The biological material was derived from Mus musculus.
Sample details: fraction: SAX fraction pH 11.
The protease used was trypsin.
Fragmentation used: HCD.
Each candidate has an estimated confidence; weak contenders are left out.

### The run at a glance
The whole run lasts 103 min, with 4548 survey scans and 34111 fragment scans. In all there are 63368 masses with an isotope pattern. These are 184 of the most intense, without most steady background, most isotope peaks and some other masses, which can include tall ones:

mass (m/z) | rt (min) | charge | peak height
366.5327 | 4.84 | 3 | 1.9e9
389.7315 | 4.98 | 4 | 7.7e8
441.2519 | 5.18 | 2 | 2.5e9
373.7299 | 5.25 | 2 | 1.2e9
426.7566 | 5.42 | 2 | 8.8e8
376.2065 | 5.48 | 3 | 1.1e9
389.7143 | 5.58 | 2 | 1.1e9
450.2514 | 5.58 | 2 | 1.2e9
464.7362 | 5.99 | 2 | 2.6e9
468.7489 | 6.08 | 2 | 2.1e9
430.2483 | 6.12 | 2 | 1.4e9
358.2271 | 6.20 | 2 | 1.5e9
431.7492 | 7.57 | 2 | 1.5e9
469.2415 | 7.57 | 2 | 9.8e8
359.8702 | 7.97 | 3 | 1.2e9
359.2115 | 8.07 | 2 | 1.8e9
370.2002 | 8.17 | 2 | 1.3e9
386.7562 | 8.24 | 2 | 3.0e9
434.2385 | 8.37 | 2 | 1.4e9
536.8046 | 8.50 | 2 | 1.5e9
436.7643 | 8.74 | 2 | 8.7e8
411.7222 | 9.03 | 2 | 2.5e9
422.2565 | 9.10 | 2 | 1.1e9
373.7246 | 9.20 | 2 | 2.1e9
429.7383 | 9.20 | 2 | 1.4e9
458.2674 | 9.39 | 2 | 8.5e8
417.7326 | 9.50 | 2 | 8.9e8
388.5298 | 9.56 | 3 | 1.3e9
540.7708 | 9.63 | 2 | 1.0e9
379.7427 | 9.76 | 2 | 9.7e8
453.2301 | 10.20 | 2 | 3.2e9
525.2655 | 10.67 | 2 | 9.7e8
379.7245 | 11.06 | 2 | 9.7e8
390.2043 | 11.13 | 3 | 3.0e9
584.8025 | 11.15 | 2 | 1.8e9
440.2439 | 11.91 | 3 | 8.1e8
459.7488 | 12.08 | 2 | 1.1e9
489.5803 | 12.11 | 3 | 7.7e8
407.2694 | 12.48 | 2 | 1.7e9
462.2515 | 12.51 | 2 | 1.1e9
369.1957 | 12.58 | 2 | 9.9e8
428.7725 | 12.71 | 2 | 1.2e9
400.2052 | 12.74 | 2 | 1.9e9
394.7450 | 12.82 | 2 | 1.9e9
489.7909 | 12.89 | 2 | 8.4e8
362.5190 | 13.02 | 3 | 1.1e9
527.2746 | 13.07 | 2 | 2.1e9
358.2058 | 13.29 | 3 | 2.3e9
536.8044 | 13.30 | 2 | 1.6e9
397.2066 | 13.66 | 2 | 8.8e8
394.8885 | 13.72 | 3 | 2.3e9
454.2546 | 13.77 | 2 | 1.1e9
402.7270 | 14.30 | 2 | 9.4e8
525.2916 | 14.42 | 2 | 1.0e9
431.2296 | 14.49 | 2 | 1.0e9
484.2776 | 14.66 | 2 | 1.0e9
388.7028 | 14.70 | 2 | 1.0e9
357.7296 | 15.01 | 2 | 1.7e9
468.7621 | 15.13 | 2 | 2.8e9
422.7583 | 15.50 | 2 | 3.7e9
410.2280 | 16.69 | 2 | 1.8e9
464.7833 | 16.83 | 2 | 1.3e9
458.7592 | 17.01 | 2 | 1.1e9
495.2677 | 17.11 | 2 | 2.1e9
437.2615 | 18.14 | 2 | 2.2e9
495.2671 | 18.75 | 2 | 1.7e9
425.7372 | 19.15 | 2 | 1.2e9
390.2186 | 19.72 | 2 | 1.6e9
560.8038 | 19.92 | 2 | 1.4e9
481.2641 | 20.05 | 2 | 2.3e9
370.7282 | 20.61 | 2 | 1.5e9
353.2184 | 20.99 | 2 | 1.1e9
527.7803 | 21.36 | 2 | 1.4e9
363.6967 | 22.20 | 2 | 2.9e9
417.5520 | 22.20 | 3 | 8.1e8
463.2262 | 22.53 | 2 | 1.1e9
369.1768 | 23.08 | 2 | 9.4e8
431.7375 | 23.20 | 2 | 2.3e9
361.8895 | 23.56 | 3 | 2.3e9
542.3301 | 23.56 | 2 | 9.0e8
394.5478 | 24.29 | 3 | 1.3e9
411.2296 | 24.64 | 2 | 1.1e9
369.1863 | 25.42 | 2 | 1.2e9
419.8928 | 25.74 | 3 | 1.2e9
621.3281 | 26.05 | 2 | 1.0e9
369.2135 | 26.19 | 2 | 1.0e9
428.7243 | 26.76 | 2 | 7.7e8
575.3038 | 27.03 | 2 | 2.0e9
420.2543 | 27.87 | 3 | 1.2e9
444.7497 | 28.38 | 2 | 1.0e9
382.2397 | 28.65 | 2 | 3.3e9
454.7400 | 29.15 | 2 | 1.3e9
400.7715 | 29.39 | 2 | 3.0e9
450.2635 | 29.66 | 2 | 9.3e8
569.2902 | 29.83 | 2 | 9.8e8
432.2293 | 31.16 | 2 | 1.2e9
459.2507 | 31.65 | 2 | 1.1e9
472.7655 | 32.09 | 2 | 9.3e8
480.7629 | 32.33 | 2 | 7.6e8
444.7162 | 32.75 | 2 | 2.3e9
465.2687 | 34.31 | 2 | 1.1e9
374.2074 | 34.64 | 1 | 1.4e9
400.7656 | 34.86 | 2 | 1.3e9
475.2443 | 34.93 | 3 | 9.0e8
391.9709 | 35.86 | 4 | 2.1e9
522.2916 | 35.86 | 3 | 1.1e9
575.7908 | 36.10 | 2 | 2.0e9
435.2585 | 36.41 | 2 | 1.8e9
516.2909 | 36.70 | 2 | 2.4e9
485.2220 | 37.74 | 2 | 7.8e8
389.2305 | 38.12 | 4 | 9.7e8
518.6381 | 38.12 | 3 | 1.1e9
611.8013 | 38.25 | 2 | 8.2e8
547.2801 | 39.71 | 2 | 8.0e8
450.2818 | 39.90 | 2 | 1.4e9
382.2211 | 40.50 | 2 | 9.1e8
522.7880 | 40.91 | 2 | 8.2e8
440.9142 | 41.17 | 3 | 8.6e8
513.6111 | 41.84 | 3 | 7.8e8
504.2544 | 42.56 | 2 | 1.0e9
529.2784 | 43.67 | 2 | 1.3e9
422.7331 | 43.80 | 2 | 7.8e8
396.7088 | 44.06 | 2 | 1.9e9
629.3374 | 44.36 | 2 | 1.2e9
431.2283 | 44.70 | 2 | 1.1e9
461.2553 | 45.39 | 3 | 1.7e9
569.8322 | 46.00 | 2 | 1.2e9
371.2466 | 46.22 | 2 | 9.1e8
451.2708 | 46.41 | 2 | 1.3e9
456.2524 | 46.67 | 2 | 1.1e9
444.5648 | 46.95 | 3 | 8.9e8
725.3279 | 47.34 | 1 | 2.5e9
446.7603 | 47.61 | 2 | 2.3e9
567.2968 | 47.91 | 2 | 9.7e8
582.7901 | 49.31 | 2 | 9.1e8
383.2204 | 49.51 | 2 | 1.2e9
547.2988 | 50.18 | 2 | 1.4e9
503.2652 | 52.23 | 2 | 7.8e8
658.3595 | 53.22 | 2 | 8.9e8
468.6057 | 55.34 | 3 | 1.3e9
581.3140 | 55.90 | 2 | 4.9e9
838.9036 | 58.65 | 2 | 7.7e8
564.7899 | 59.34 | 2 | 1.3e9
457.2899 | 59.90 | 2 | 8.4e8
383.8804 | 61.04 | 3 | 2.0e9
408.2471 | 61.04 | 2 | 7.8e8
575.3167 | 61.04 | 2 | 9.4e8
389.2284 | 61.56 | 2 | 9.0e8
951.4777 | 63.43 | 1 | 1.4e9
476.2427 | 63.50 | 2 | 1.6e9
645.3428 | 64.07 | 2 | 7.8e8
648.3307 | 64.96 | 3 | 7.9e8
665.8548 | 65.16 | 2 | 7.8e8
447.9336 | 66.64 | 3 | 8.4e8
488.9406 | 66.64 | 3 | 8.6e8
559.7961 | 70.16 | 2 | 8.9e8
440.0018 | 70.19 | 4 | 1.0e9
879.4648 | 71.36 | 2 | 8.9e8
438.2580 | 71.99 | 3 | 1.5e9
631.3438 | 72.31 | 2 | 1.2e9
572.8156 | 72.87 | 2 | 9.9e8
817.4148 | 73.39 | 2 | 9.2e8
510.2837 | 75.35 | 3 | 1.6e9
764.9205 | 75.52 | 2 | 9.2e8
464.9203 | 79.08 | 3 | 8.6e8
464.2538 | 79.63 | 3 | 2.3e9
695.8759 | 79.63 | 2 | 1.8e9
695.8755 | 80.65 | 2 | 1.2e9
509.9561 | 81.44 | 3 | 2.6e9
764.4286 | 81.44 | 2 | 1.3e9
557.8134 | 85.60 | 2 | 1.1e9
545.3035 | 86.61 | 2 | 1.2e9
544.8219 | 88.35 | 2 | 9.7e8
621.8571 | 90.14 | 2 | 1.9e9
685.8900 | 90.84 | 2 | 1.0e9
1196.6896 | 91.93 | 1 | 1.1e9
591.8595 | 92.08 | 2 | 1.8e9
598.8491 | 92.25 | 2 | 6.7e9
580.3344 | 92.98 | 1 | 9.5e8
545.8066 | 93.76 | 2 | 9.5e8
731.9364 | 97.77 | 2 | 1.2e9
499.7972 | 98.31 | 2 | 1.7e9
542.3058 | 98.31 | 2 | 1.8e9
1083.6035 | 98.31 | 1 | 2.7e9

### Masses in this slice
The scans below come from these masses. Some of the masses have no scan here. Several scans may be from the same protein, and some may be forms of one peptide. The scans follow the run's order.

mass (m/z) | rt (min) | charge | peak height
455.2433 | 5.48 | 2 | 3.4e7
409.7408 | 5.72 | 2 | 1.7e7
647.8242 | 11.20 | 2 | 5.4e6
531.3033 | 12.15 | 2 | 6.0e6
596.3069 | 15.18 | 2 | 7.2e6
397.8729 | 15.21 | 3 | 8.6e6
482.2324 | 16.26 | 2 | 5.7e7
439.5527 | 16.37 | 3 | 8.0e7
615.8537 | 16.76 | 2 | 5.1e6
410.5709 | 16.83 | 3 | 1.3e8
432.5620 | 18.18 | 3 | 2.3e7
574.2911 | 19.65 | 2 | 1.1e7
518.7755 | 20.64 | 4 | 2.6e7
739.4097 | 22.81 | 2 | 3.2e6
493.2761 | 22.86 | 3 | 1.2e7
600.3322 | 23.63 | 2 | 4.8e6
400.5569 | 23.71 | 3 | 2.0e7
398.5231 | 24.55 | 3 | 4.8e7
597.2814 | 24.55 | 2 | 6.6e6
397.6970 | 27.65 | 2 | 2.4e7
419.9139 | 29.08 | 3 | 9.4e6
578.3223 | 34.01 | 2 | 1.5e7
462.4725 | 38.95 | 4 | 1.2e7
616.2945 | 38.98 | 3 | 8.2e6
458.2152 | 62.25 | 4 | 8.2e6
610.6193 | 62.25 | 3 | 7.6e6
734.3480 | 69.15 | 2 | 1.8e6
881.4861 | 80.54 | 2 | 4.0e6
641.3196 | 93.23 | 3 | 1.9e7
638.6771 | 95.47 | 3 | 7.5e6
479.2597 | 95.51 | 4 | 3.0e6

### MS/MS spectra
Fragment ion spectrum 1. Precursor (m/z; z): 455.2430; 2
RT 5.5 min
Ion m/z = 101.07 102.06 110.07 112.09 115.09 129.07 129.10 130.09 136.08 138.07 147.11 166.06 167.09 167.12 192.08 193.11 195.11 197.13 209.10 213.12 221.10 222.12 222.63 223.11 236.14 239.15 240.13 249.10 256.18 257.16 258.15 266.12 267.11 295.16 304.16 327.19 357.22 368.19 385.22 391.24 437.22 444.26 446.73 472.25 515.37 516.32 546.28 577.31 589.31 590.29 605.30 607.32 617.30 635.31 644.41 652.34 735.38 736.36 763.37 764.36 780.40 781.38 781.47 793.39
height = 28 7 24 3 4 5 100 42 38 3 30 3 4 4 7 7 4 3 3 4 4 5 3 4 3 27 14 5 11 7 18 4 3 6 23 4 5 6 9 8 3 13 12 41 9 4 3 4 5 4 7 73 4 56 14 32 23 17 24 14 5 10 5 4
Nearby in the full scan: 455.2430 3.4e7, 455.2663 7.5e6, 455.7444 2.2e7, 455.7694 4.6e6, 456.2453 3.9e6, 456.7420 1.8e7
Peak assignments: [(147.11, "y(1)"), (256.18, "b(2)"), (385.22, "b(3)"), (472.25, "b(4)"), (635.31, "b(5)"), (763.37, "b(6)"), (129.10, "y(1)-H2O"), (130.09, "y(1)-NH3"), (257.16, "y(2)-H2O"), (258.15, "y(2)-NH3"), (793.39, "y(6)-NH3"), (239.15, "b(2)-NH3"), (368.19, "b(3)-NH3"), (617.30, "b(5)-H2O"), (357.22, "a(3)"), (444.26, "a(4)"), (607.32, "a(5)"), (735.38, "a(6)"), (446.73, "parent-NH3++"), (101.07, "immonium Q"), (102.06, "immonium E"), (112.09, "immonium R-NH3"), (136.08, "immonium Y")]
Plausible peptides: {"VRESYQK": "98%"}
Source protein: NAD(P) transhydrogenase, mitochondrial (Nnt, Q61941)

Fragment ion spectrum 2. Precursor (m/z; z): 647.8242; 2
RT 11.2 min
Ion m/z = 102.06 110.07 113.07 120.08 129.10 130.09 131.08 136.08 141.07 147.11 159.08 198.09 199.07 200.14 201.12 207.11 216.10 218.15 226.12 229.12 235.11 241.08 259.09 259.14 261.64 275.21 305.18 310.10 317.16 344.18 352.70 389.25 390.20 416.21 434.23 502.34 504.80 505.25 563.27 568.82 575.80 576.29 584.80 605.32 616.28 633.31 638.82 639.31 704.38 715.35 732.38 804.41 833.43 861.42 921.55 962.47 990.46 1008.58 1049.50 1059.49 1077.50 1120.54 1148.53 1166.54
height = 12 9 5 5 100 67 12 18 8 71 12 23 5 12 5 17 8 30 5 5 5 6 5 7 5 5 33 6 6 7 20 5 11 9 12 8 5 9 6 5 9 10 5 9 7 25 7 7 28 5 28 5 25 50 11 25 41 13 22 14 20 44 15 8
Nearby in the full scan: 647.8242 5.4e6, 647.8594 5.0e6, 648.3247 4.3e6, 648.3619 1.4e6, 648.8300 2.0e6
Peak assignments: [(147.11, "y(1)"), (218.15, "y(2)"), (305.18, "y(3)"), (434.23, "y(4)"), (563.27, "y(5)"), (235.11, "b(2)"), (505.25, "b(4)"), (633.31, "b(5)"), (317.16, "b(5)++"), (732.38, "b(6)"), (861.42, "b(7)"), (990.46, "b(8)"), (1077.50, "b(9)"), (1148.53, "b(10)"), (129.10, "y(1)-H2O"), (130.09, "y(1)-NH3"), (200.14, "y(2)-H2O"), (201.12, "y(2)-NH3"), (416.21, "y(4)-H2O"), (616.28, "b(5)-NH3"), (715.35, "b(6)-NH3"), (1059.49, "b(9)-H2O"), (207.11, "a(2)"), (605.32, "a(5)"), (704.38, "a(6)"), (833.43, "a(7)"), (962.47, "a(8)"), (1049.50, "a(9)"), (1120.54, "a(10)"), (638.82, "parent-H2O++"), (639.31, "parent-NH3++"), (131.08, "internal-SA-CO"), (141.07, "internal-SA-H2O"), (159.08, "internal-SA"), (229.12, "internal-VE"), (241.08, "internal-EE-H2O"), (259.09, "internal-EE"), (102.06, "immonium E"), (136.08, "immonium Y")]
Plausible peptides: {"AYRNQVEESAK": "99%"}
Source protein: Sarcolemmal membrane-associated protein (Slmap, Q3URD3)

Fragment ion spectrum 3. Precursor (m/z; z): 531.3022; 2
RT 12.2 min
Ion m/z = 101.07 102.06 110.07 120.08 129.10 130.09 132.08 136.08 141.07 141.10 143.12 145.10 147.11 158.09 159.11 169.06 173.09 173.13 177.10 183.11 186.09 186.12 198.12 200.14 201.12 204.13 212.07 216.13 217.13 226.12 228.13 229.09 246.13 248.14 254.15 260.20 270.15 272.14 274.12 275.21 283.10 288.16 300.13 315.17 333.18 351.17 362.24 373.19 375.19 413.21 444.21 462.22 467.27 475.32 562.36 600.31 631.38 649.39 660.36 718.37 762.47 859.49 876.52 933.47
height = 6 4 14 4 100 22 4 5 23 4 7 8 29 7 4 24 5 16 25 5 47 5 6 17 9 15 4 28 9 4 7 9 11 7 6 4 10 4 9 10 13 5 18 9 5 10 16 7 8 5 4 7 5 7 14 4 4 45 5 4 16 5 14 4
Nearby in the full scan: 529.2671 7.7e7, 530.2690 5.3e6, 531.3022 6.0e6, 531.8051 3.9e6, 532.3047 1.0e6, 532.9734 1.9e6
Peak assignments: [(147.11, "y(1)"), (275.21, "y(2)"), (362.24, "y(3)"), (475.32, "y(4)"), (562.36, "y(5)"), (649.39, "y(6)"), (762.47, "y(7)"), (876.52, "y(8)"), (186.09, "b(2)"), (300.13, "b(3)"), (413.21, "b(4)"), (129.10, "y(1)-H2O"), (130.09, "y(1)-NH3"), (631.38, "y(6)-H2O"), (859.49, "y(8)-NH3"), (169.06, "b(2)-NH3"), (283.10, "b(3)-NH3"), (158.09, "a(2)"), (272.14, "a(3)"), (270.15, "internal-LSS-H2O"), (288.16, "internal-LSS"), (315.17, "internal-NLS"), (375.19, "internal-SSLS")]
Plausible peptides: {"ANNLSSLSKK": "99%"}
Source protein: Vesicle-trafficking protein SEC22b (Sec22b, O08547)
Likely co-fragmented peptide: KC(cam)IVVEEGK (2+, m/z 531.29): y(2) 204.13, y(3) 333.18, y(4) 462.22, y(6) 660.36, y(8) 933.47

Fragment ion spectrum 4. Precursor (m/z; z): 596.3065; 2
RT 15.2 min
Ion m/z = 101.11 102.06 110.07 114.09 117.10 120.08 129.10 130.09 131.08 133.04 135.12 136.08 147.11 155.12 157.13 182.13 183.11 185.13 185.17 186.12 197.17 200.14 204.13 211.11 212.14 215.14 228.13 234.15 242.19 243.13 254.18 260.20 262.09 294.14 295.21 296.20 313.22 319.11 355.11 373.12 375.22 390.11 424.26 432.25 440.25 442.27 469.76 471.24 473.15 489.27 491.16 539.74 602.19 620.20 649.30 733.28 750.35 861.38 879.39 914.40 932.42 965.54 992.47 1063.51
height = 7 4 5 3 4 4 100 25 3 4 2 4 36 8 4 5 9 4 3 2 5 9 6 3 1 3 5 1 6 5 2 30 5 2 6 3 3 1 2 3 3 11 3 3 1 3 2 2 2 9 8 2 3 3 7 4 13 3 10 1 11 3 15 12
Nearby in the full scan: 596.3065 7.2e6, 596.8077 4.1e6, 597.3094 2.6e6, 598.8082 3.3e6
Peak assignments: [(147.11, "y(1)"), (260.20, "y(2)"), (375.22, "y(3)"), (432.25, "y(4)"), (489.27, "y(5)"), (649.30, "y(6)"), (750.35, "y(7)"), (879.39, "y(8)"), (992.47, "y(9)"), (1063.51, "y(10)"), (200.14, "b(2)"), (313.22, "b(3)"), (442.27, "b(4)"), (932.42, "b(9)"), (129.10, "y(1)-H2O"), (130.09, "y(1)-NH3"), (242.19, "y(2)-H2O"), (861.38, "y(8)-H2O"), (182.13, "b(2)-H2O"), (183.11, "b(2)-NH3"), (295.21, "b(3)-H2O"), (296.20, "b(3)-NH3"), (424.26, "b(4)-H2O"), (914.40, "b(9)-H2O"), (101.11, "a(1)"), (157.13, "internal-AL-CO"), (185.13, "internal-AL"), (215.14, "internal-LE-CO"), (243.13, "internal-LE"), (262.09, "internal-TC(cam)"), (319.11, "internal-TC(cam)G"), (390.11, "internal-C(cam)GGD"), (102.06, "immonium E"), (133.04, "immonium C(cam)")]
Plausible peptides: {"KALETC(cam)GGDLK": "99%"}
Source protein: Elongation factor Ts, mitochondrial (Tsfm, Q9CZR8)

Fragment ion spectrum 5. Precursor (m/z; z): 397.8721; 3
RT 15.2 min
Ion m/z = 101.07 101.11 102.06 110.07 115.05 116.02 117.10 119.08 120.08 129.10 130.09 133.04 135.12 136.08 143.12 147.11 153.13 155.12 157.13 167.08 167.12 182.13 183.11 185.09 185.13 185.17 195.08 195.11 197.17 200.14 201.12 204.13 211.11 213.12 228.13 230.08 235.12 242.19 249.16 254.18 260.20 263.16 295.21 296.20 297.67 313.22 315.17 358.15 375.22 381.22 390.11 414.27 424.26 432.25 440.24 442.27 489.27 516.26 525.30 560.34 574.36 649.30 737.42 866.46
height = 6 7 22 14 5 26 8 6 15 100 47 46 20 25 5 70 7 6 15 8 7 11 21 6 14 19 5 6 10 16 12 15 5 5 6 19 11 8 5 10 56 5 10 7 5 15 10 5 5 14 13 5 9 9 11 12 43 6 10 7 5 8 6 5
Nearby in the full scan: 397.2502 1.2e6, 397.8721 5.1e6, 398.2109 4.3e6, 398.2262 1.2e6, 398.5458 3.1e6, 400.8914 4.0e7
Same neutral mass as scan 4, in a different charge state and at about the same time. Recurring here: scan 4's b(3), b(4), y(1), y(2), y(3), y(4), y(5) and y(6).
Peak assignments: [(147.11, "y(1)"), (260.20, "y(2)"), (375.22, "y(3)"), (432.25, "y(4)"), (489.27, "y(5)"), (649.30, "y(6)"), (200.14, "b(2)"), (313.22, "b(3)"), (442.27, "b(4)"), (129.10, "y(1)-H2O"), (130.09, "y(1)-NH3"), (242.19, "y(2)-H2O"), (182.13, "b(2)-H2O"), (183.11, "b(2)-NH3"), (295.21, "b(3)-H2O"), (296.20, "b(3)-NH3"), (424.26, "b(4)-H2O"), (213.12, "b(4)-NH3++"), (525.30, "b(5)-H2O"), (263.16, "b(5)-H2O++"), (101.11, "a(1)"), (414.27, "a(4)"), (230.08, "internal-GGD"), (390.11, "internal-C(cam)GGD"), (102.06, "immonium E"), (133.04, "immonium C(cam)")]
Plausible peptides: {"KALETC(cam)GGDLK": "99%"}
Source protein: Elongation factor Ts, mitochondrial (Tsfm, Q9CZR8)

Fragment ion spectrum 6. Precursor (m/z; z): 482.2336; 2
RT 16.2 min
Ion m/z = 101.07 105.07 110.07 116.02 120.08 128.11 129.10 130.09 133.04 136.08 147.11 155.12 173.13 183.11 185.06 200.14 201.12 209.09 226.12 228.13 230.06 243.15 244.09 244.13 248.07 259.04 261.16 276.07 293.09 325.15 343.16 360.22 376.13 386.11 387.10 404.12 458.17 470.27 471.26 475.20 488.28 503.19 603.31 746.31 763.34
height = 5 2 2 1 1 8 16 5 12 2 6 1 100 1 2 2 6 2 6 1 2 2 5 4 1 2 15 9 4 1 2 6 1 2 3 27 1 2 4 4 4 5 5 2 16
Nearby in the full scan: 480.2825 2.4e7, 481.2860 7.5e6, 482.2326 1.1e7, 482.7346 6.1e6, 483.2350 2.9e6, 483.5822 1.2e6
Peak assignments: [(147.11, "y(1)"), (261.16, "y(2)"), (360.22, "y(3)"), (488.28, "y(4)"), (603.31, "y(5)"), (763.34, "y(6)"), (201.12, "b(2)"), (129.10, "y(1)-H2O"), (130.09, "y(1)-NH3"), (243.15, "y(2)-H2O"), (244.13, "y(2)-NH3"), (470.27, "y(4)-H2O"), (471.26, "y(4)-NH3"), (746.31, "y(6)-NH3"), (183.11, "b(2)-H2O"), (458.17, "b(4)-H2O"), (173.13, "a(2)"), (200.14, "internal-QV-CO"), (228.13, "internal-QV"), (244.09, "internal-DQ"), (248.07, "internal-C(cam)D-CO"), (276.07, "internal-C(cam)D"), (343.16, "internal-DQV"), (404.12, "internal-C(cam)DQ"), (503.19, "internal-C(cam)DQV"), (101.07, "immonium Q"), (133.04, "immonium C(cam)")]
Plausible peptides: {"SIC(cam)DQVNK": "99%"}
Source protein: Caspase-8 (Casp8, O89110)

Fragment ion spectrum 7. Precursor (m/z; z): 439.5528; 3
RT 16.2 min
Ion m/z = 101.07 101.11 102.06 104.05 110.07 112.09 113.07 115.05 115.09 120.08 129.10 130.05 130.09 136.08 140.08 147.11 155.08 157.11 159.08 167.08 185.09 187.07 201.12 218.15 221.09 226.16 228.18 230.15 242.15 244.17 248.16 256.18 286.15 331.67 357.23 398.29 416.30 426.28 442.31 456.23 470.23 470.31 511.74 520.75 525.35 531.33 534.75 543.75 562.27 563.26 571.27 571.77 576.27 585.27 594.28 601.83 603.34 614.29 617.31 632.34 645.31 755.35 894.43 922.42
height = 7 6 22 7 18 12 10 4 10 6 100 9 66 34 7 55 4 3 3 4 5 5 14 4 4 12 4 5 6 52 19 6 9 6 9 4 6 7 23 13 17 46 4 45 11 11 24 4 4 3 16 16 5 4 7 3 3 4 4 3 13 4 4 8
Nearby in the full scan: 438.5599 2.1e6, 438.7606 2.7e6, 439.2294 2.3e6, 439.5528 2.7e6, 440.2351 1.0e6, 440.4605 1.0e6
Peak assignments: none made
Plausible peptides: no reliable match

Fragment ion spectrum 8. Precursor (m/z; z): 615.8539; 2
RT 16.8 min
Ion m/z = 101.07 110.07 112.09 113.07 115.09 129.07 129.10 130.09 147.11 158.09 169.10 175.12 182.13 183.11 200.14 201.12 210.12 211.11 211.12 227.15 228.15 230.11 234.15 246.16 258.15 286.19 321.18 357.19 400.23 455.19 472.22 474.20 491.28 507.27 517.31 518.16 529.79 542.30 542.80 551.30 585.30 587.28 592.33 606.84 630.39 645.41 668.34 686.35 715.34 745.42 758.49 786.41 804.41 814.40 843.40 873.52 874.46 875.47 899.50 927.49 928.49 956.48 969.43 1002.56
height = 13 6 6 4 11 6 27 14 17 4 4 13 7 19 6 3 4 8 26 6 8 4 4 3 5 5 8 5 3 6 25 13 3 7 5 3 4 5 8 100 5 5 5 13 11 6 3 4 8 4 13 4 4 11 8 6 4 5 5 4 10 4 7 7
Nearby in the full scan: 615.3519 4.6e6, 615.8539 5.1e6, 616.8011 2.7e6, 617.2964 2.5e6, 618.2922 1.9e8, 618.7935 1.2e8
Peak assignments: [(147.11, "y(1)"), (645.41, "y(5)"), (758.49, "y(6)"), (873.52, "y(7)"), (1002.56, "y(8)"), (228.15, "b(2)"), (357.19, "b(3)"), (472.22, "b(4)"), (585.30, "b(5)"), (686.35, "b(6)"), (814.40, "b(7)"), (927.49, "b(8)"), (542.30, "b(9)++"), (129.10, "y(1)-H2O"), (130.09, "y(1)-NH3"), (286.19, "y(2)-NH3"), (211.12, "b(2)-NH3"), (455.19, "b(4)-NH3"), (668.34, "b(6)-H2O"), (786.41, "a(7)"), (899.50, "a(8)"), (606.84, "parent-NH3++"), (101.07, "immonium Q"), (112.09, "immonium R-NH3"), (542.80, "b(9)++ isotope"), (928.49, "b(8) isotope")]
Plausible peptides: {"AREDITQLRK with an M+1 precursor": "99%"}
Source protein: Caspase-8 (Casp8, O89110)

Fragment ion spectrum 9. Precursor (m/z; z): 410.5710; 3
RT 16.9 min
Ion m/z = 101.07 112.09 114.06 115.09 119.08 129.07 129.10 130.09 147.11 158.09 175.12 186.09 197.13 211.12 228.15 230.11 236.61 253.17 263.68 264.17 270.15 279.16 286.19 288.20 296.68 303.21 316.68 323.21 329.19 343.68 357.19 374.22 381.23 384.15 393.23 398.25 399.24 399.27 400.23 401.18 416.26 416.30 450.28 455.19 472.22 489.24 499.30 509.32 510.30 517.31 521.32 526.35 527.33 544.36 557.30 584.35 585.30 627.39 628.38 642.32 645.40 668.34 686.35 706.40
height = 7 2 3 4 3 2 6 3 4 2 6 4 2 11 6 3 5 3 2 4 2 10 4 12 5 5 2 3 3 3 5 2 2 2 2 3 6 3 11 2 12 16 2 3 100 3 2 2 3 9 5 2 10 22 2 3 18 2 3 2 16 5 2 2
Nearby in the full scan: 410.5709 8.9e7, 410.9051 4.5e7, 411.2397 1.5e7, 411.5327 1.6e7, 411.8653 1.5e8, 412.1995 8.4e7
Peak assignments: [(147.11, "y(1)"), (303.21, "y(2)"), (416.30, "y(3)"), (544.36, "y(4)"), (645.40, "y(5)"), (323.21, "y(5)++"), (228.15, "b(2)"), (357.19, "b(3)"), (472.22, "b(4)"), (236.61, "b(4)++"), (585.30, "b(5)"), (686.35, "b(6)"), (343.68, "b(6)++"), (129.10, "y(1)-H2O"), (130.09, "y(1)-NH3"), (286.19, "y(2)-NH3"), (399.27, "y(3)-NH3"), (526.35, "y(4)-H2O"), (527.33, "y(4)-NH3"), (264.17, "y(4)-NH3++"), (627.39, "y(5)-H2O"), (628.38, "y(5)-NH3"), (211.12, "b(2)-NH3"), (455.19, "b(4)-NH3"), (668.34, "b(6)-H2O"), (329.19, "a(3)"), (557.30, "a(5)"), (230.11, "internal-TQ"), (398.25, "internal-QLR"), (401.18, "internal-RED"), (499.30, "internal-TQLR"), (101.07, "immonium Q"), (112.09, "immonium R-NH3")]
Plausible peptides: {"AREDITQLRK": "99%"}
Source protein: Caspase-8 (Casp8, O89110)

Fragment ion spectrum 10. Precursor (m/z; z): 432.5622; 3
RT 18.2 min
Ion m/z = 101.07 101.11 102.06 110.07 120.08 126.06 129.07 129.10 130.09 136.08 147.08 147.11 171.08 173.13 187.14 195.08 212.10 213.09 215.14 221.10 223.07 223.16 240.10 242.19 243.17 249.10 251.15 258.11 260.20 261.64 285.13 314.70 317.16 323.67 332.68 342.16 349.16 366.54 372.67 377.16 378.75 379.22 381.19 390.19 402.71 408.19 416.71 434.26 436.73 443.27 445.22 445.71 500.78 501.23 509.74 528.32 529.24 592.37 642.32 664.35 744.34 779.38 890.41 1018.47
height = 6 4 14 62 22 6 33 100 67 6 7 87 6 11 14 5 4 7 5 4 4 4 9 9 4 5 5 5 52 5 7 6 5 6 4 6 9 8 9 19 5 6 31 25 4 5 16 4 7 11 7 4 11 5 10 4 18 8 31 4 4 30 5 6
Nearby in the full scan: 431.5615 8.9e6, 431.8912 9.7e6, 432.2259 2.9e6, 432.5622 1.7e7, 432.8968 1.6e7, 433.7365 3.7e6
Peak assignments: [(147.11, "y(1)"), (260.20, "y(2)"), (258.11, "b(2)"), (664.35, "b(5)"), (332.68, "b(5)++"), (779.38, "b(6)"), (390.19, "b(6)++"), (129.10, "y(1)-H2O"), (130.09, "y(1)-NH3"), (242.19, "y(2)-H2O"), (243.17, "y(2)-NH3"), (240.10, "b(2)-H2O"), (377.16, "b(3)-H2O"), (323.67, "b(5)-H2O++"), (381.19, "b(6)-H2O++"), (416.71, "b(7)-H2O++"), (1018.47, "b(9)-H2O"), (509.74, "b(9)-H2O++"), (102.06, "a(1)"), (223.16, "internal-HL-CO"), (251.15, "internal-HL"), (101.07, "immonium Q"), (101.11, "immonium K"), (110.07, "immonium H")]
Plausible peptides: {"EQHLRDAADLK": "99%"}
Source protein: Sarcolemmal membrane-associated protein (Slmap, Q3URD3)

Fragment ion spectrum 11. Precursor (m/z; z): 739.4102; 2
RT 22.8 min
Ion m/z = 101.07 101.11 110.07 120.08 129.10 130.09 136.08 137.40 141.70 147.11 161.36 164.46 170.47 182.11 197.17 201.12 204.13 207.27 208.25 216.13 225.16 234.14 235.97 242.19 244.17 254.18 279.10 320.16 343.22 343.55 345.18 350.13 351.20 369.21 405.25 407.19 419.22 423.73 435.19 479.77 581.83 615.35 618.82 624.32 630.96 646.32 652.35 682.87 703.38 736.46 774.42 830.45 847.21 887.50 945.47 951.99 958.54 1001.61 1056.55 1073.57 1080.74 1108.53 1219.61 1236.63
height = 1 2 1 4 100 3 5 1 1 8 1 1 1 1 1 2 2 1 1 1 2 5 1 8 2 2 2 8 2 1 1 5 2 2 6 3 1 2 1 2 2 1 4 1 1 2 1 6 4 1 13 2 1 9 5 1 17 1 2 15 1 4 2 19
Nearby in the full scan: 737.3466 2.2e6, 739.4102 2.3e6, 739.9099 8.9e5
Peak assignments: [(147.11, "y(1)"), (234.14, "y(2)"), (419.22, "y(4)"), (703.38, "y(6)"), (774.42, "y(7)"), (887.50, "y(8)"), (958.54, "y(9)"), (479.77, "y(9)++"), (1073.57, "y(10)"), (1236.63, "y(11)"), (618.82, "y(11)++"), (682.87, "y(12)++"), (242.19, "b(2)"), (405.25, "b(3)"), (129.10, "y(1)-H2O"), (130.09, "y(1)-NH3"), (216.13, "y(2)-H2O"), (345.18, "y(3)-NH3"), (1056.55, "y(10)-NH3"), (1219.61, "y(11)-NH3"), (225.16, "b(2)-NH3"), (279.10, "internal-YD"), (350.13, "internal-YDA"), (407.19, "internal-KYD"), (101.07, "immonium Q"), (101.11, "immonium K"), (136.08, "immonium Y")]
Plausible peptides: {"IKYDAIARQGQSK": "99%"}
Source protein: SNW domain-containing protein 1 (Snw1, Q9CSN1)

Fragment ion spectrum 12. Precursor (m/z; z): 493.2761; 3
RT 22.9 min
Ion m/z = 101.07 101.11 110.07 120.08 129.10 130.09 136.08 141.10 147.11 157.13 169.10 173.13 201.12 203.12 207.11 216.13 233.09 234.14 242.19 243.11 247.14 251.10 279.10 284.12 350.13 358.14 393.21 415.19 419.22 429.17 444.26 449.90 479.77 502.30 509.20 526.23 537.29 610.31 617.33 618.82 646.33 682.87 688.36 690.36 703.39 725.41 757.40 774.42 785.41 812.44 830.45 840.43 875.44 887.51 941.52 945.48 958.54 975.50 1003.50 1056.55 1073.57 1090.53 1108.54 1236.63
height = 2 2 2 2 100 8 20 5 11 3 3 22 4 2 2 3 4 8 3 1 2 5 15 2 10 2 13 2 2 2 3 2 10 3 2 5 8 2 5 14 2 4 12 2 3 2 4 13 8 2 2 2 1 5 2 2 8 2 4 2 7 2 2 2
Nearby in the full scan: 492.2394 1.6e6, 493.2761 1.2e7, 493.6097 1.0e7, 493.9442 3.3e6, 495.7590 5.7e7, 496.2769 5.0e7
The same neutral mass as scan 11, at another charge and at about the same time. The peaks in common include that scan's y(7), y(8), y(9), y(9)++, y(10), y(11), y(11)++ and y(12)++.
Peak assignments: [(147.11, "y(1)"), (234.14, "y(2)"), (419.22, "y(4)"), (703.39, "y(6)"), (774.42, "y(7)"), (887.51, "y(8)"), (444.26, "y(8)++"), (958.54, "y(9)"), (479.77, "y(9)++"), (1073.57, "y(10)"), (537.29, "y(10)++"), (1236.63, "y(11)"), (618.82, "y(11)++"), (682.87, "y(12)++"), (242.19, "b(2)"), (129.10, "y(1)-H2O"), (130.09, "y(1)-NH3"), (216.13, "y(2)-H2O"), (757.40, "y(7)-NH3"), (941.52, "y(9)-NH3"), (1056.55, "y(10)-NH3"), (610.31, "y(11)-NH3++"), (350.13, "internal-YDA"), (101.07, "immonium Q"), (101.11, "immonium K"), (136.08, "immonium Y")]
Plausible peptides: {"IKYDAIARQGQSK": "99%"}
Source protein: SNW domain-containing protein 1 (Snw1, Q9CSN1)
Likely co-fragmented peptide: SIPADNQIK (2+, m/z 493.27): b(2) 201.12, y(4) 502.30, y(5) 617.33, y(6) 688.36, y(7) 785.41

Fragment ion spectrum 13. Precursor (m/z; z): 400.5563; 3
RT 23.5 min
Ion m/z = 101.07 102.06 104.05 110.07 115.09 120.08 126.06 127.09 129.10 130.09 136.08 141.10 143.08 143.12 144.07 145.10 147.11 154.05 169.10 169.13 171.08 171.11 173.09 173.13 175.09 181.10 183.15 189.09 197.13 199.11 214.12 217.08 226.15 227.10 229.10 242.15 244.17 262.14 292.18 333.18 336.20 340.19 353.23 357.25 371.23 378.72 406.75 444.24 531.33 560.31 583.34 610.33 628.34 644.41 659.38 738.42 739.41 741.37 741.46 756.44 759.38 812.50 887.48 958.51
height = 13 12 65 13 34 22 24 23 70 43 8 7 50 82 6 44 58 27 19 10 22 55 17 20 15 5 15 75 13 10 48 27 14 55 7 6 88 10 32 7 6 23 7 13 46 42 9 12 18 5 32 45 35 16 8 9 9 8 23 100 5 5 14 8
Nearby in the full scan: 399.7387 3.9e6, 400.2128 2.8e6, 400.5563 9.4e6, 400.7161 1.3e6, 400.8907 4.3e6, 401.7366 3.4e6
Peak assignments: [(147.11, "y(1)"), (262.14, "y(2)"), (333.18, "y(3)"), (560.31, "y(5)"), (659.38, "y(6)"), (756.44, "y(7)"), (378.72, "y(7)++"), (887.48, "y(8)"), (444.24, "y(8)++"), (958.51, "y(9)"), (171.11, "b(2)"), (242.15, "b(3)"), (129.10, "y(1)-H2O"), (130.09, "y(1)-NH3"), (738.42, "y(7)-H2O"), (739.41, "y(7)-NH3"), (143.12, "a(2)"), (214.12, "internal-AAA"), (353.23, "internal-PVR"), (610.33, "internal-PVRAAD"), (104.05, "immonium M")]
Plausible peptides: {"VAAAMPVRAADK": "99%"}
Source protein: SNW domain-containing protein 1 (Snw1, Q9CSN1)

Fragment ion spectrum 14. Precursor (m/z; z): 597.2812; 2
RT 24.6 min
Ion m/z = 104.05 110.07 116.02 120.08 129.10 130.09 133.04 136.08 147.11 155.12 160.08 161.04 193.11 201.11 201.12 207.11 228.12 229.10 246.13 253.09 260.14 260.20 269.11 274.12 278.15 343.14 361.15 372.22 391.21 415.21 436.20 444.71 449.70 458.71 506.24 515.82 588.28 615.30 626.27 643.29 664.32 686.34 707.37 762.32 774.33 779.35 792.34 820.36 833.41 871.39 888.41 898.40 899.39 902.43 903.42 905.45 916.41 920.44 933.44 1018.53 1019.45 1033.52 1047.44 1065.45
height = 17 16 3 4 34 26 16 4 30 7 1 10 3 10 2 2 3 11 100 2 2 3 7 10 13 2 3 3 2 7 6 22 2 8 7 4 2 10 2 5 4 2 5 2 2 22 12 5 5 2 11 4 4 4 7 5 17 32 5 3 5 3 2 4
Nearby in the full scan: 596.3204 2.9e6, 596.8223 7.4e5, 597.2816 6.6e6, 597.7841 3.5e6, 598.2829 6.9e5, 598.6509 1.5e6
Peak assignments: [(147.11, "y(1)"), (278.15, "y(2)"), (415.21, "y(3)"), (686.34, "y(5)"), (833.41, "y(6)"), (920.44, "y(7)"), (1033.52, "y(8)"), (274.12, "b(2)"), (361.15, "b(3)"), (664.32, "b(5)"), (779.35, "b(6)"), (916.41, "b(7)"), (458.71, "b(7)++"), (1047.44, "b(8)"), (129.10, "y(1)-H2O"), (130.09, "y(1)-NH3"), (260.14, "y(2)-H2O"), (902.43, "y(7)-H2O"), (903.42, "y(7)-NH3"), (343.14, "b(3)-H2O"), (762.32, "b(6)-NH3"), (898.40, "b(7)-H2O"), (899.39, "b(7)-NH3"), (449.70, "b(7)-H2O++"), (133.04, "a(1)"), (246.13, "a(2)"), (888.41, "a(7)"), (1019.45, "a(8)"), (588.28, "parent-H2O++"), (201.12, "internal-IS"), (253.09, "internal-DH"), (269.11, "internal-HM"), (391.21, "internal-SFR"), (506.24, "internal-SFRD"), (104.05, "immonium M"), (110.07, "immonium H"), (120.08, "immonium F")]
Plausible peptides: {"C(cam)ISFRDHMK": "99%"}
Source protein: Serotransferrin (Tf, Q921I1)

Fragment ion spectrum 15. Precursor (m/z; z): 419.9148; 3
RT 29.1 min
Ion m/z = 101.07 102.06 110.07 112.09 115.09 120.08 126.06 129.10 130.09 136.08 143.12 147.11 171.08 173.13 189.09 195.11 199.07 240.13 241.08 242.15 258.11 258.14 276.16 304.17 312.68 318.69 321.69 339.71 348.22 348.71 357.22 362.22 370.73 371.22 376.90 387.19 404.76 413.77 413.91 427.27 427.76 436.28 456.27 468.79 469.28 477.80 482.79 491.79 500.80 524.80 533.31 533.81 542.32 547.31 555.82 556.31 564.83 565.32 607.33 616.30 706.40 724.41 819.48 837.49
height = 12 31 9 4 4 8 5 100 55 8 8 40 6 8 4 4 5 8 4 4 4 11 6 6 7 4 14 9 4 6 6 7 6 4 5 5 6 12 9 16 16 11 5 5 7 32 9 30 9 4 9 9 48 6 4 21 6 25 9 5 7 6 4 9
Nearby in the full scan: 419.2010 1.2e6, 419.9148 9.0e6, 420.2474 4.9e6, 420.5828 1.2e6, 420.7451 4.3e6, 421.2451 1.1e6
Peak assignments: [(147.11, "y(1)"), (276.16, "y(2)"), (376.90, "y(9)+++"), (321.69, "b(5)++"), (371.22, "b(6)++"), (427.76, "b(7)++"), (491.79, "b(8)++"), (556.31, "b(9)++"), (129.10, "y(1)-H2O"), (130.09, "y(1)-NH3"), (258.14, "y(2)-H2O"), (387.19, "y(3)-NH3"), (456.27, "y(7)-NH3++"), (199.07, "b(2)-H2O"), (312.68, "b(5)-H2O++"), (724.41, "b(6)-NH3"), (362.22, "b(6)-H2O++"), (837.49, "b(7)-NH3"), (482.79, "b(8)-H2O++"), (547.31, "b(9)-H2O++"), (102.06, "a(1)"), (189.09, "a(2)"), (413.91, "parent-H2O+++"), (357.22, "internal-SLR"), (101.07, "immonium Q"), (112.09, "immonium R-NH3")]
Plausible peptides: {"ESLRRVLQEK": "99%"}
Source protein: Sarcolemmal membrane-associated protein (Slmap, Q3URD3)

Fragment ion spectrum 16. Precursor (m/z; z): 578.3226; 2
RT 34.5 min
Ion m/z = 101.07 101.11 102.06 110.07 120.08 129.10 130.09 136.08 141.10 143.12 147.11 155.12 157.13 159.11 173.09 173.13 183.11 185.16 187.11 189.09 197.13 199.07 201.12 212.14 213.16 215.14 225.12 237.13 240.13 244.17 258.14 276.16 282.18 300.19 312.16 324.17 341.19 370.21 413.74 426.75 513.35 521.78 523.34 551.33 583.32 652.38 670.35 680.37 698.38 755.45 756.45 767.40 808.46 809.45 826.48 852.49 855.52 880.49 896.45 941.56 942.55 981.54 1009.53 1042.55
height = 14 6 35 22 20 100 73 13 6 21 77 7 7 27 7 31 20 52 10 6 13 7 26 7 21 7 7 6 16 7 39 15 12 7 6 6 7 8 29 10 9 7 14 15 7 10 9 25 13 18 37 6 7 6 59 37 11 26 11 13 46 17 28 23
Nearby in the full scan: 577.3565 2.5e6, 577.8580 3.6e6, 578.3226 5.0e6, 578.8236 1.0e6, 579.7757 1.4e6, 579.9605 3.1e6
Peak assignments: [(147.11, "y(1)"), (276.16, "y(2)"), (826.48, "y(7)"), (413.74, "y(7)++"), (1042.55, "y(9)"), (521.78, "y(9)++"), (201.12, "b(2)"), (583.32, "b(5)"), (670.35, "b(6)"), (767.40, "b(7)"), (880.49, "b(8)"), (1009.53, "b(9)"), (129.10, "y(1)-H2O"), (130.09, "y(1)-NH3"), (258.14, "y(2)-H2O"), (808.46, "y(7)-H2O"), (809.45, "y(7)-NH3"), (183.11, "b(2)-H2O"), (312.16, "b(3)-H2O"), (173.13, "a(2)"), (852.49, "a(8)"), (981.54, "a(9)"), (341.19, "internal-PRS"), (551.33, "internal-PRSPL"), (680.37, "internal-PRSPLE"), (101.11, "immonium K"), (102.06, "immonium E")]
Plausible peptides: {"LSEPRSPLEK": "99%"}
Source protein: Serotransferrin (Tf, Q921I1)

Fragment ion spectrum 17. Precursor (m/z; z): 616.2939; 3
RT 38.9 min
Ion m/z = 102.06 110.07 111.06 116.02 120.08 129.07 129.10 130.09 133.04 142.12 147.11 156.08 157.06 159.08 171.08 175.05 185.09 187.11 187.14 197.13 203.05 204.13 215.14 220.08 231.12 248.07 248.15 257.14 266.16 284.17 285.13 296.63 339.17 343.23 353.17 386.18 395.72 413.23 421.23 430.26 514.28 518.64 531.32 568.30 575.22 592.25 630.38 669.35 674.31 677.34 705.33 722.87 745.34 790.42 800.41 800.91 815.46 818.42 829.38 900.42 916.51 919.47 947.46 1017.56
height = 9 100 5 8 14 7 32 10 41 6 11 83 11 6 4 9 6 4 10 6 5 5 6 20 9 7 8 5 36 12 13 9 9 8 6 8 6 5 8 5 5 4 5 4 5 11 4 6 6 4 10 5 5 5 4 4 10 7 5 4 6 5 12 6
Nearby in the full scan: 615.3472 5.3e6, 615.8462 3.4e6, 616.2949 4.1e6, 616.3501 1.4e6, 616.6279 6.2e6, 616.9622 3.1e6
Peak assignments: [(156.08, "y(1)"), (284.17, "y(2)"), (421.23, "y(3)"), (568.30, "y(4)"), (669.35, "y(5)"), (829.38, "y(6)"), (900.42, "y(7)"), (800.41, "y(13)++"), (248.07, "b(2)"), (592.25, "b(5)"), (296.63, "b(5)++"), (705.33, "b(6)"), (353.17, "b(6)++"), (818.42, "b(7)"), (947.46, "b(8)"), (266.16, "y(2)-H2O"), (575.22, "b(5)-NH3"), (133.04, "a(1)"), (220.08, "a(2)"), (677.34, "a(6)"), (790.42, "a(7)"), (919.47, "a(8)"), (257.14, "internal-FH-CO"), (285.13, "internal-FH"), (386.18, "internal-TFH"), (413.23, "internal-FHK"), (514.28, "internal-TFHK"), (102.06, "immonium E"), (110.07, "immonium H"), (120.08, "immonium F"), (800.91, "y(13)++ isotope")]
Plausible peptides: {"C(cam)STSRLLEAC(cam)TFHKH": "99%"}
Source protein: Serotransferrin (Tf, Q921I1)

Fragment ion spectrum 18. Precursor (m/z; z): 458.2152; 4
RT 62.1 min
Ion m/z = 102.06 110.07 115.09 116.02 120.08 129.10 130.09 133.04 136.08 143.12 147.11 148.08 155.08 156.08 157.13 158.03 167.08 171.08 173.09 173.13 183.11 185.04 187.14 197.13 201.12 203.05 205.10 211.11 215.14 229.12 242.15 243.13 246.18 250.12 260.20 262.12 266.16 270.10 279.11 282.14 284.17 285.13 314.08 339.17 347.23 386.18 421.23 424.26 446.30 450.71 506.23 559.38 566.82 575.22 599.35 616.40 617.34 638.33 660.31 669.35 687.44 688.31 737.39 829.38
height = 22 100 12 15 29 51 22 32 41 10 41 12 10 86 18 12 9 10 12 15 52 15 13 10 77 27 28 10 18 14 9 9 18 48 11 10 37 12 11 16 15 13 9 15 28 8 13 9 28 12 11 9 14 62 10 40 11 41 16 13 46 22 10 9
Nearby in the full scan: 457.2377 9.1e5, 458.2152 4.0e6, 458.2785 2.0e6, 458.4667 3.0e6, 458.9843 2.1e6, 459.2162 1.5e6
Against scan 17, the neutral mass is about 17.03 Da lighter. Recurring here: that scan's y(1), y(2), y(3), y(5) and y(6). Shifted by that mass: scan 17's b(5) to 575.22, b(6) to 688.31.
Peak assignments: [(156.08, "y(1)"), (284.17, "y(2)"), (421.23, "y(3)"), (669.35, "y(5)"), (829.38, "y(6)"), (450.71, "y(7)++"), (575.22, "b(5)"), (688.31, "b(6)"), (266.16, "y(2)-H2O"), (506.23, "y(8)-H2O++"), (314.08, "b(3)-H2O"), (279.11, "b(5)-H2O++"), (116.02, "a(1)"), (203.05, "a(2)"), (660.31, "a(6)"), (386.18, "internal-TFH"), (102.06, "immonium E"), (110.07, "immonium H"), (120.08, "immonium F"), (133.04, "immonium C(cam)")]
Plausible peptides: {"C(pyrocam)STSRLLEAC(cam)TFHKH": "70%"}
Source protein: Serotransferrin (Tf, Q921I1), if the peptide is right

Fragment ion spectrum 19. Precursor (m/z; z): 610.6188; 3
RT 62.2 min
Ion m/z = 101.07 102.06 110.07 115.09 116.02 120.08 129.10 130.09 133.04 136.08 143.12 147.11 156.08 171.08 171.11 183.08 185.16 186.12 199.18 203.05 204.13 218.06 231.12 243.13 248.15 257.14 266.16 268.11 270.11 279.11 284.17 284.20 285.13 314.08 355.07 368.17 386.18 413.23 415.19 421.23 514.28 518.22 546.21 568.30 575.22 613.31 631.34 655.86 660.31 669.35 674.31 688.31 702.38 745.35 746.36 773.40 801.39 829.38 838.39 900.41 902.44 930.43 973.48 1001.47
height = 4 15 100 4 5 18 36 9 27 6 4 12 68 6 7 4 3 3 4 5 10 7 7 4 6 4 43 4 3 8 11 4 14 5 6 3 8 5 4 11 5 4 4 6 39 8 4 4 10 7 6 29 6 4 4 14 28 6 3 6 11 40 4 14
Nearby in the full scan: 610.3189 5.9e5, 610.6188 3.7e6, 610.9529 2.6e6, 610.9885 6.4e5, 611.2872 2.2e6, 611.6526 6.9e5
Compared with scan 17, this peptide measures about 17.03 Da lighter. Recurring here: that scan's y(1), y(2), y(3), y(4), y(5), y(6) and y(7). Shifted by that mass: scan 17's b(5) to 575.22, b(6) to 688.31, b(7) to 801.39, b(8) to 930.43.
Peak assignments: [(156.08, "y(1)"), (284.17, "y(2)"), (421.23, "y(3)"), (568.30, "y(4)"), (669.35, "y(5)"), (829.38, "y(6)"), (415.19, "y(6)++"), (900.41, "y(7)"), (575.22, "b(5)"), (688.31, "b(6)"), (801.39, "b(7)"), (930.43, "b(8)"), (1001.47, "b(9)"), (266.16, "y(2)-H2O"), (314.08, "b(3)-H2O"), (279.11, "b(5)-H2O++"), (116.02, "a(1)"), (203.05, "a(2)"), (660.31, "a(6)"), (773.40, "a(7)"), (902.44, "a(8)"), (973.48, "a(9)"), (243.13, "internal-LE"), (257.14, "internal-FH-CO"), (285.13, "internal-FH"), (368.17, "internal-TFH-H2O"), (386.18, "internal-TFH"), (413.23, "internal-FHK"), (514.28, "internal-TFHK"), (546.21, "internal-C(cam)TFH"), (102.06, "immonium E"), (110.07, "immonium H"), (120.08, "immonium F"), (133.04, "immonium C(cam)")]
Plausible peptides: {"C(pyrocam)STSRLLEAC(cam)TFHKH": "70%"}
Source protein: Serotransferrin (Tf, Q921I1), if the peptide is right

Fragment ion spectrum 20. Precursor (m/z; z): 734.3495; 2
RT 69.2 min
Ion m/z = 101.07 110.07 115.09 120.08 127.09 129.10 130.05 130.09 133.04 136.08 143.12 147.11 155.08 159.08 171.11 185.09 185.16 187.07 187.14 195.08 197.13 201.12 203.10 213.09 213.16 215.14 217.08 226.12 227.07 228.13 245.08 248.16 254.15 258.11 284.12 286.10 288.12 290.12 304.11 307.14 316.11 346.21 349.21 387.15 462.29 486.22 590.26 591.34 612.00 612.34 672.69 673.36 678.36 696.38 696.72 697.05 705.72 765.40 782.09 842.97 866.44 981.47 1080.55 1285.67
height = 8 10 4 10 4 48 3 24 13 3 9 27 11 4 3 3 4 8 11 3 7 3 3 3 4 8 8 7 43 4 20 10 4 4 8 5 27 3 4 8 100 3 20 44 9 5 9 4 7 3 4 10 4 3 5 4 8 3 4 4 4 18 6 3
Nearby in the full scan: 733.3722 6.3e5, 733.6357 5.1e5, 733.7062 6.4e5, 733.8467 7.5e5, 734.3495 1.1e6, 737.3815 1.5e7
Peak assignments: none made
Plausible peptides: no confident match

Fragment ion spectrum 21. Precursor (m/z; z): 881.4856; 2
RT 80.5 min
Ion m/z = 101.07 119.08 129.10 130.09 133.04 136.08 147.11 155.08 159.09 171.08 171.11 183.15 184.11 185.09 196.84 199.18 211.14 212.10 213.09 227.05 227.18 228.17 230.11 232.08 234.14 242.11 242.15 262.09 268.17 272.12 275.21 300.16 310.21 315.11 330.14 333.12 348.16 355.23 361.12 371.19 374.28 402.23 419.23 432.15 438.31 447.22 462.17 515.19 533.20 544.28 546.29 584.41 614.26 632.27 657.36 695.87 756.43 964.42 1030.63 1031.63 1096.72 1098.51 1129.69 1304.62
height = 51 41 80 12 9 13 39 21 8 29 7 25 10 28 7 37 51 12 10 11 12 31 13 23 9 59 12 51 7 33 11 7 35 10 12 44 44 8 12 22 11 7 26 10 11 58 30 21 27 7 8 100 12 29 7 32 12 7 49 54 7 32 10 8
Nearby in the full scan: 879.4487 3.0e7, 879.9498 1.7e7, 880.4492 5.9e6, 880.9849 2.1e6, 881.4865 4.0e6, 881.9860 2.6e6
Peak assignments: [(147.11, "y(1)"), (275.21, "y(2)"), (374.28, "y(3)"), (584.41, "y(5)"), (1030.63, "y(9)"), (1129.69, "y(10)"), (262.09, "b(2)"), (333.12, "b(3)"), (462.17, "b(4)"), (533.20, "b(5)"), (632.27, "b(6)"), (129.10, "y(1)-H2O"), (130.09, "y(1)-NH3"), (315.11, "b(3)-H2O"), (515.19, "b(5)-H2O"), (614.26, "b(6)-H2O"), (272.12, "internal-AEA"), (300.16, "internal-EAV"), (310.21, "internal-VPI"), (330.14, "internal-PSY-H2O"), (348.16, "internal-PSY"), (361.12, "internal-C(cam)AE"), (371.19, "internal-AEAV"), (432.15, "internal-C(cam)AEA"), (438.31, "internal-PIVK"), (447.22, "internal-VPSY"), (544.28, "internal-PSYVP"), (657.36, "internal-PSYVPI"), (133.04, "immonium C(cam)"), (136.08, "immonium Y"), (1031.63, "y(9) isotope")]
Plausible peptides: {"TC(cam)AEAVVPSYVPIVKK with an M+1 precursor": "99%"}
Source protein: Oxygen-dependent coproporphyrinogen-III oxidase, mitochondrial (Cpox, P36552)

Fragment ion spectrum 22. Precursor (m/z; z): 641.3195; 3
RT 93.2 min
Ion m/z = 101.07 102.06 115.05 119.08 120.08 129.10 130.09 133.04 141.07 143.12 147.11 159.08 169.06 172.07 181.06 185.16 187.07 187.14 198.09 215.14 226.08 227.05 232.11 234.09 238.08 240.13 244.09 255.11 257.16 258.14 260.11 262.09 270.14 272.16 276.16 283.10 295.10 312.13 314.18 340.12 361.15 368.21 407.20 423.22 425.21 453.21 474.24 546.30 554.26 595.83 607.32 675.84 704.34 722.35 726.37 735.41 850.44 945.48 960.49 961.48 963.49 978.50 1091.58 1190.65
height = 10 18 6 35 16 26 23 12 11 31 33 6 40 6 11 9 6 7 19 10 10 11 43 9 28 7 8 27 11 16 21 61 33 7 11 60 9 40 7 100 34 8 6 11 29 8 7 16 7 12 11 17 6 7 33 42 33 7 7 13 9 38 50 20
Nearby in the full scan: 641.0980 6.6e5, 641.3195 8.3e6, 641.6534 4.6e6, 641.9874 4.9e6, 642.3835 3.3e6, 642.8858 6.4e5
Peak assignments: [(147.11, "y(1)"), (276.16, "y(2)"), (423.22, "y(3)"), (735.41, "y(6)"), (368.21, "y(6)++"), (850.44, "y(7)"), (978.50, "y(8)"), (1091.58, "y(9)"), (546.30, "y(9)++"), (1190.65, "y(10)"), (595.83, "y(10)++"), (675.84, "y(11)++"), (726.37, "y(12)++"), (187.07, "b(2)"), (244.09, "b(3)"), (129.10, "y(1)-H2O"), (130.09, "y(1)-NH3"), (258.14, "y(2)-H2O"), (960.49, "y(8)-H2O"), (961.48, "y(8)-NH3"), (169.06, "b(2)-H2O"), (226.08, "b(3)-H2O"), (283.10, "b(4)-H2O"), (340.12, "b(5)-H2O"), (453.21, "b(6)-H2O"), (554.26, "b(7)-H2O"), (102.06, "a(1)"), (159.08, "a(2)"), (115.05, "internal-GG"), (172.07, "internal-GGG"), (187.14, "internal-IT-CO"), (215.14, "internal-IT"), (232.11, "internal-C(cam)V-CO"), (234.09, "internal-TC(cam)-CO"), (260.11, "internal-C(cam)V"), (262.09, "internal-TC(cam)"), (272.16, "internal-GIT"), (361.15, "internal-TC(cam)V"), (474.24, "internal-ITC(cam)V"), (101.07, "immonium Q"), (120.08, "immonium F"), (133.04, "immonium C(cam)")]
Plausible peptides: {"EGGGGITC(cam)VLQDGRVFEK": "99%"}
Source protein: Oxygen-dependent coproporphyrinogen-III oxidase, mitochondrial (Cpox, P36552)

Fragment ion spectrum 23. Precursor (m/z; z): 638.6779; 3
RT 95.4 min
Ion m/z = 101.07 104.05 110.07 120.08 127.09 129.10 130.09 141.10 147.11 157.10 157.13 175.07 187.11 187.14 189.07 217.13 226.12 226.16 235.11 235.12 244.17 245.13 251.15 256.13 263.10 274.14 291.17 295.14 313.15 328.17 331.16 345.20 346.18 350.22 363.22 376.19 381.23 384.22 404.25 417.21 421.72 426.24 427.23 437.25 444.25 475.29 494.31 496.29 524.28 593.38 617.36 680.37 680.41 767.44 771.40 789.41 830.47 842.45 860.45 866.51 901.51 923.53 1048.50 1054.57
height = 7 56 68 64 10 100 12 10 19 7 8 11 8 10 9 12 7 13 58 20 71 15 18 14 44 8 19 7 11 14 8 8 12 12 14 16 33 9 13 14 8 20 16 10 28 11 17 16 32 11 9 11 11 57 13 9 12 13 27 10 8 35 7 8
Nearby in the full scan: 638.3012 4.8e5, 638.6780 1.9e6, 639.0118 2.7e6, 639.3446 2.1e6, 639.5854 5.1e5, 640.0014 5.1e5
Peak assignments: [(147.11, "y(1)"), (244.17, "y(2)"), (381.23, "y(3)"), (494.31, "y(4)"), (593.38, "y(5)"), (680.41, "y(6)"), (767.44, "y(7)"), (384.22, "y(7)++"), (866.51, "y(8)"), (923.53, "y(9)"), (1054.57, "y(10)"), (331.16, "b(3)"), (444.25, "b(4)"), (789.41, "b(7)"), (860.45, "b(8)"), (129.10, "y(1)-H2O"), (130.09, "y(1)-NH3"), (226.16, "y(2)-H2O"), (363.22, "y(3)-H2O"), (313.15, "b(3)-H2O"), (426.24, "b(4)-H2O"), (771.40, "b(7)-H2O"), (842.45, "b(8)-H2O"), (421.72, "b(8)-H2O++"), (175.07, "a(2)"), (157.10, "internal-GV"), (187.11, "internal-VS"), (189.07, "internal-MG"), (217.13, "internal-PF-CO"), (235.12, "internal-HP"), (245.13, "internal-PF"), (251.15, "internal-IH"), (256.13, "internal-VSS-H2O"), (274.14, "internal-VSS"), (328.17, "internal-PFT-H2O"), (346.18, "internal-PFT"), (350.22, "internal-VIH"), (417.21, "internal-PFTA"), (437.25, "internal-SVIH"), (104.05, "immonium M"), (110.07, "immonium H"), (120.08, "immonium F")]
Plausible peptides: {"DSKLPFTAMGVSSVIHPK": "99%"}
Source protein: Oxygen-dependent coproporphyrinogen-III oxidase, mitochondrial (Cpox, P36552)

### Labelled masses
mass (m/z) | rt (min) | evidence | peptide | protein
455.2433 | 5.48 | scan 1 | VRESYQK | Nnt
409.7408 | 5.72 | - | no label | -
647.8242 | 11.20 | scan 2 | AYRNQVEESAK | Slmap
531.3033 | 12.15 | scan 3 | ANNLSSLSKK | Sec22b
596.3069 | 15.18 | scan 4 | KALETC(cam)GGDLK | Tsfm
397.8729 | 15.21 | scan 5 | KALETC(cam)GGDLK | Tsfm
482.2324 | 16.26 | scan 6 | SIC(cam)DQVNK | Casp8
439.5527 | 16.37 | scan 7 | no label | -
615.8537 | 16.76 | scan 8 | AREDITQLRK with an M+1 precursor | Casp8
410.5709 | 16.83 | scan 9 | AREDITQLRK | Casp8
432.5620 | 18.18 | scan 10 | EQHLRDAADLK | Slmap
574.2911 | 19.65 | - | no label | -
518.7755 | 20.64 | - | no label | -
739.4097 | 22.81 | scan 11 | IKYDAIARQGQSK | Snw1
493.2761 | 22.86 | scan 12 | IKYDAIARQGQSK | Snw1
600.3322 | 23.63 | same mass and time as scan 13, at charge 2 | VAAAMPVRAADK | Snw1
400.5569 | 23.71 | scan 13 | VAAAMPVRAADK | Snw1
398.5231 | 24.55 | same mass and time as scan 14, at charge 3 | C(cam)ISFRDHMK | Tf
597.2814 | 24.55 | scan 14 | C(cam)ISFRDHMK | Tf
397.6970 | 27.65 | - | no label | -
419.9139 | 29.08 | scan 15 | ESLRRVLQEK | Slmap
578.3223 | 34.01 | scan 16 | LSEPRSPLEK | Tf
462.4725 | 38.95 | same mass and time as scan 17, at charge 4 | C(cam)STSRLLEAC(cam)TFHKH | Tf
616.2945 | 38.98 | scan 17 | C(cam)STSRLLEAC(cam)TFHKH | Tf
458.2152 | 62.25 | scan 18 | C(pyrocam)STSRLLEAC(cam)TFHKH (uncertain) | Tf, if the peptide is right
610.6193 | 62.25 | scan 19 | C(pyrocam)STSRLLEAC(cam)TFHKH (uncertain) | Tf, if the peptide is right
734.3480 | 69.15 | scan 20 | no label | -
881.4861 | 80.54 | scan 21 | TC(cam)AEAVVPSYVPIVKK with an M+1 precursor | Cpox
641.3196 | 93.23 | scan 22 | EGGGGITC(cam)VLQDGRVFEK | Cpox
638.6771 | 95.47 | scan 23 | DSKLPFTAMGVSSVIHPK | Cpox
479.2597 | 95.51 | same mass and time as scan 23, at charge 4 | DSKLPFTAMGVSSVIHPK | Cpox

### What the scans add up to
- Scans 2, 10 and 15: 3 peptides of Sarcolemmal membrane-associated protein (Slmap, Q3URD3). These scans cover residues 256-265, 550-560 and 744-754 of its 845 residues.
- Scans 6, 8 and 9: 2 peptides of Caspase-8 (Casp8, O89110). These scans cover residues 162-169 and 249-258 of its 480 residues.
- Scans 11, 12 and 13: 2 peptides of SNW domain-containing protein 1 (Snw1, Q9CSN1). These scans cover residues 96-108 and 159-170 of its 536 residues.
- Scans 14, 16 and 17: 3 peptides of Serotransferrin (Tf, Q921I1). These scans cover residues 38-46, 158-167 and 683-697 of its 697 residues. Scans 18 and 19 may belong here too.
- Scans 21, 22 and 23: 3 peptides of Oxygen-dependent coproporphyrinogen-III oxidase, mitochondrial (Cpox, P36552). These scans cover residues 174-191, 222-239 and 345-360 of its 443 residues.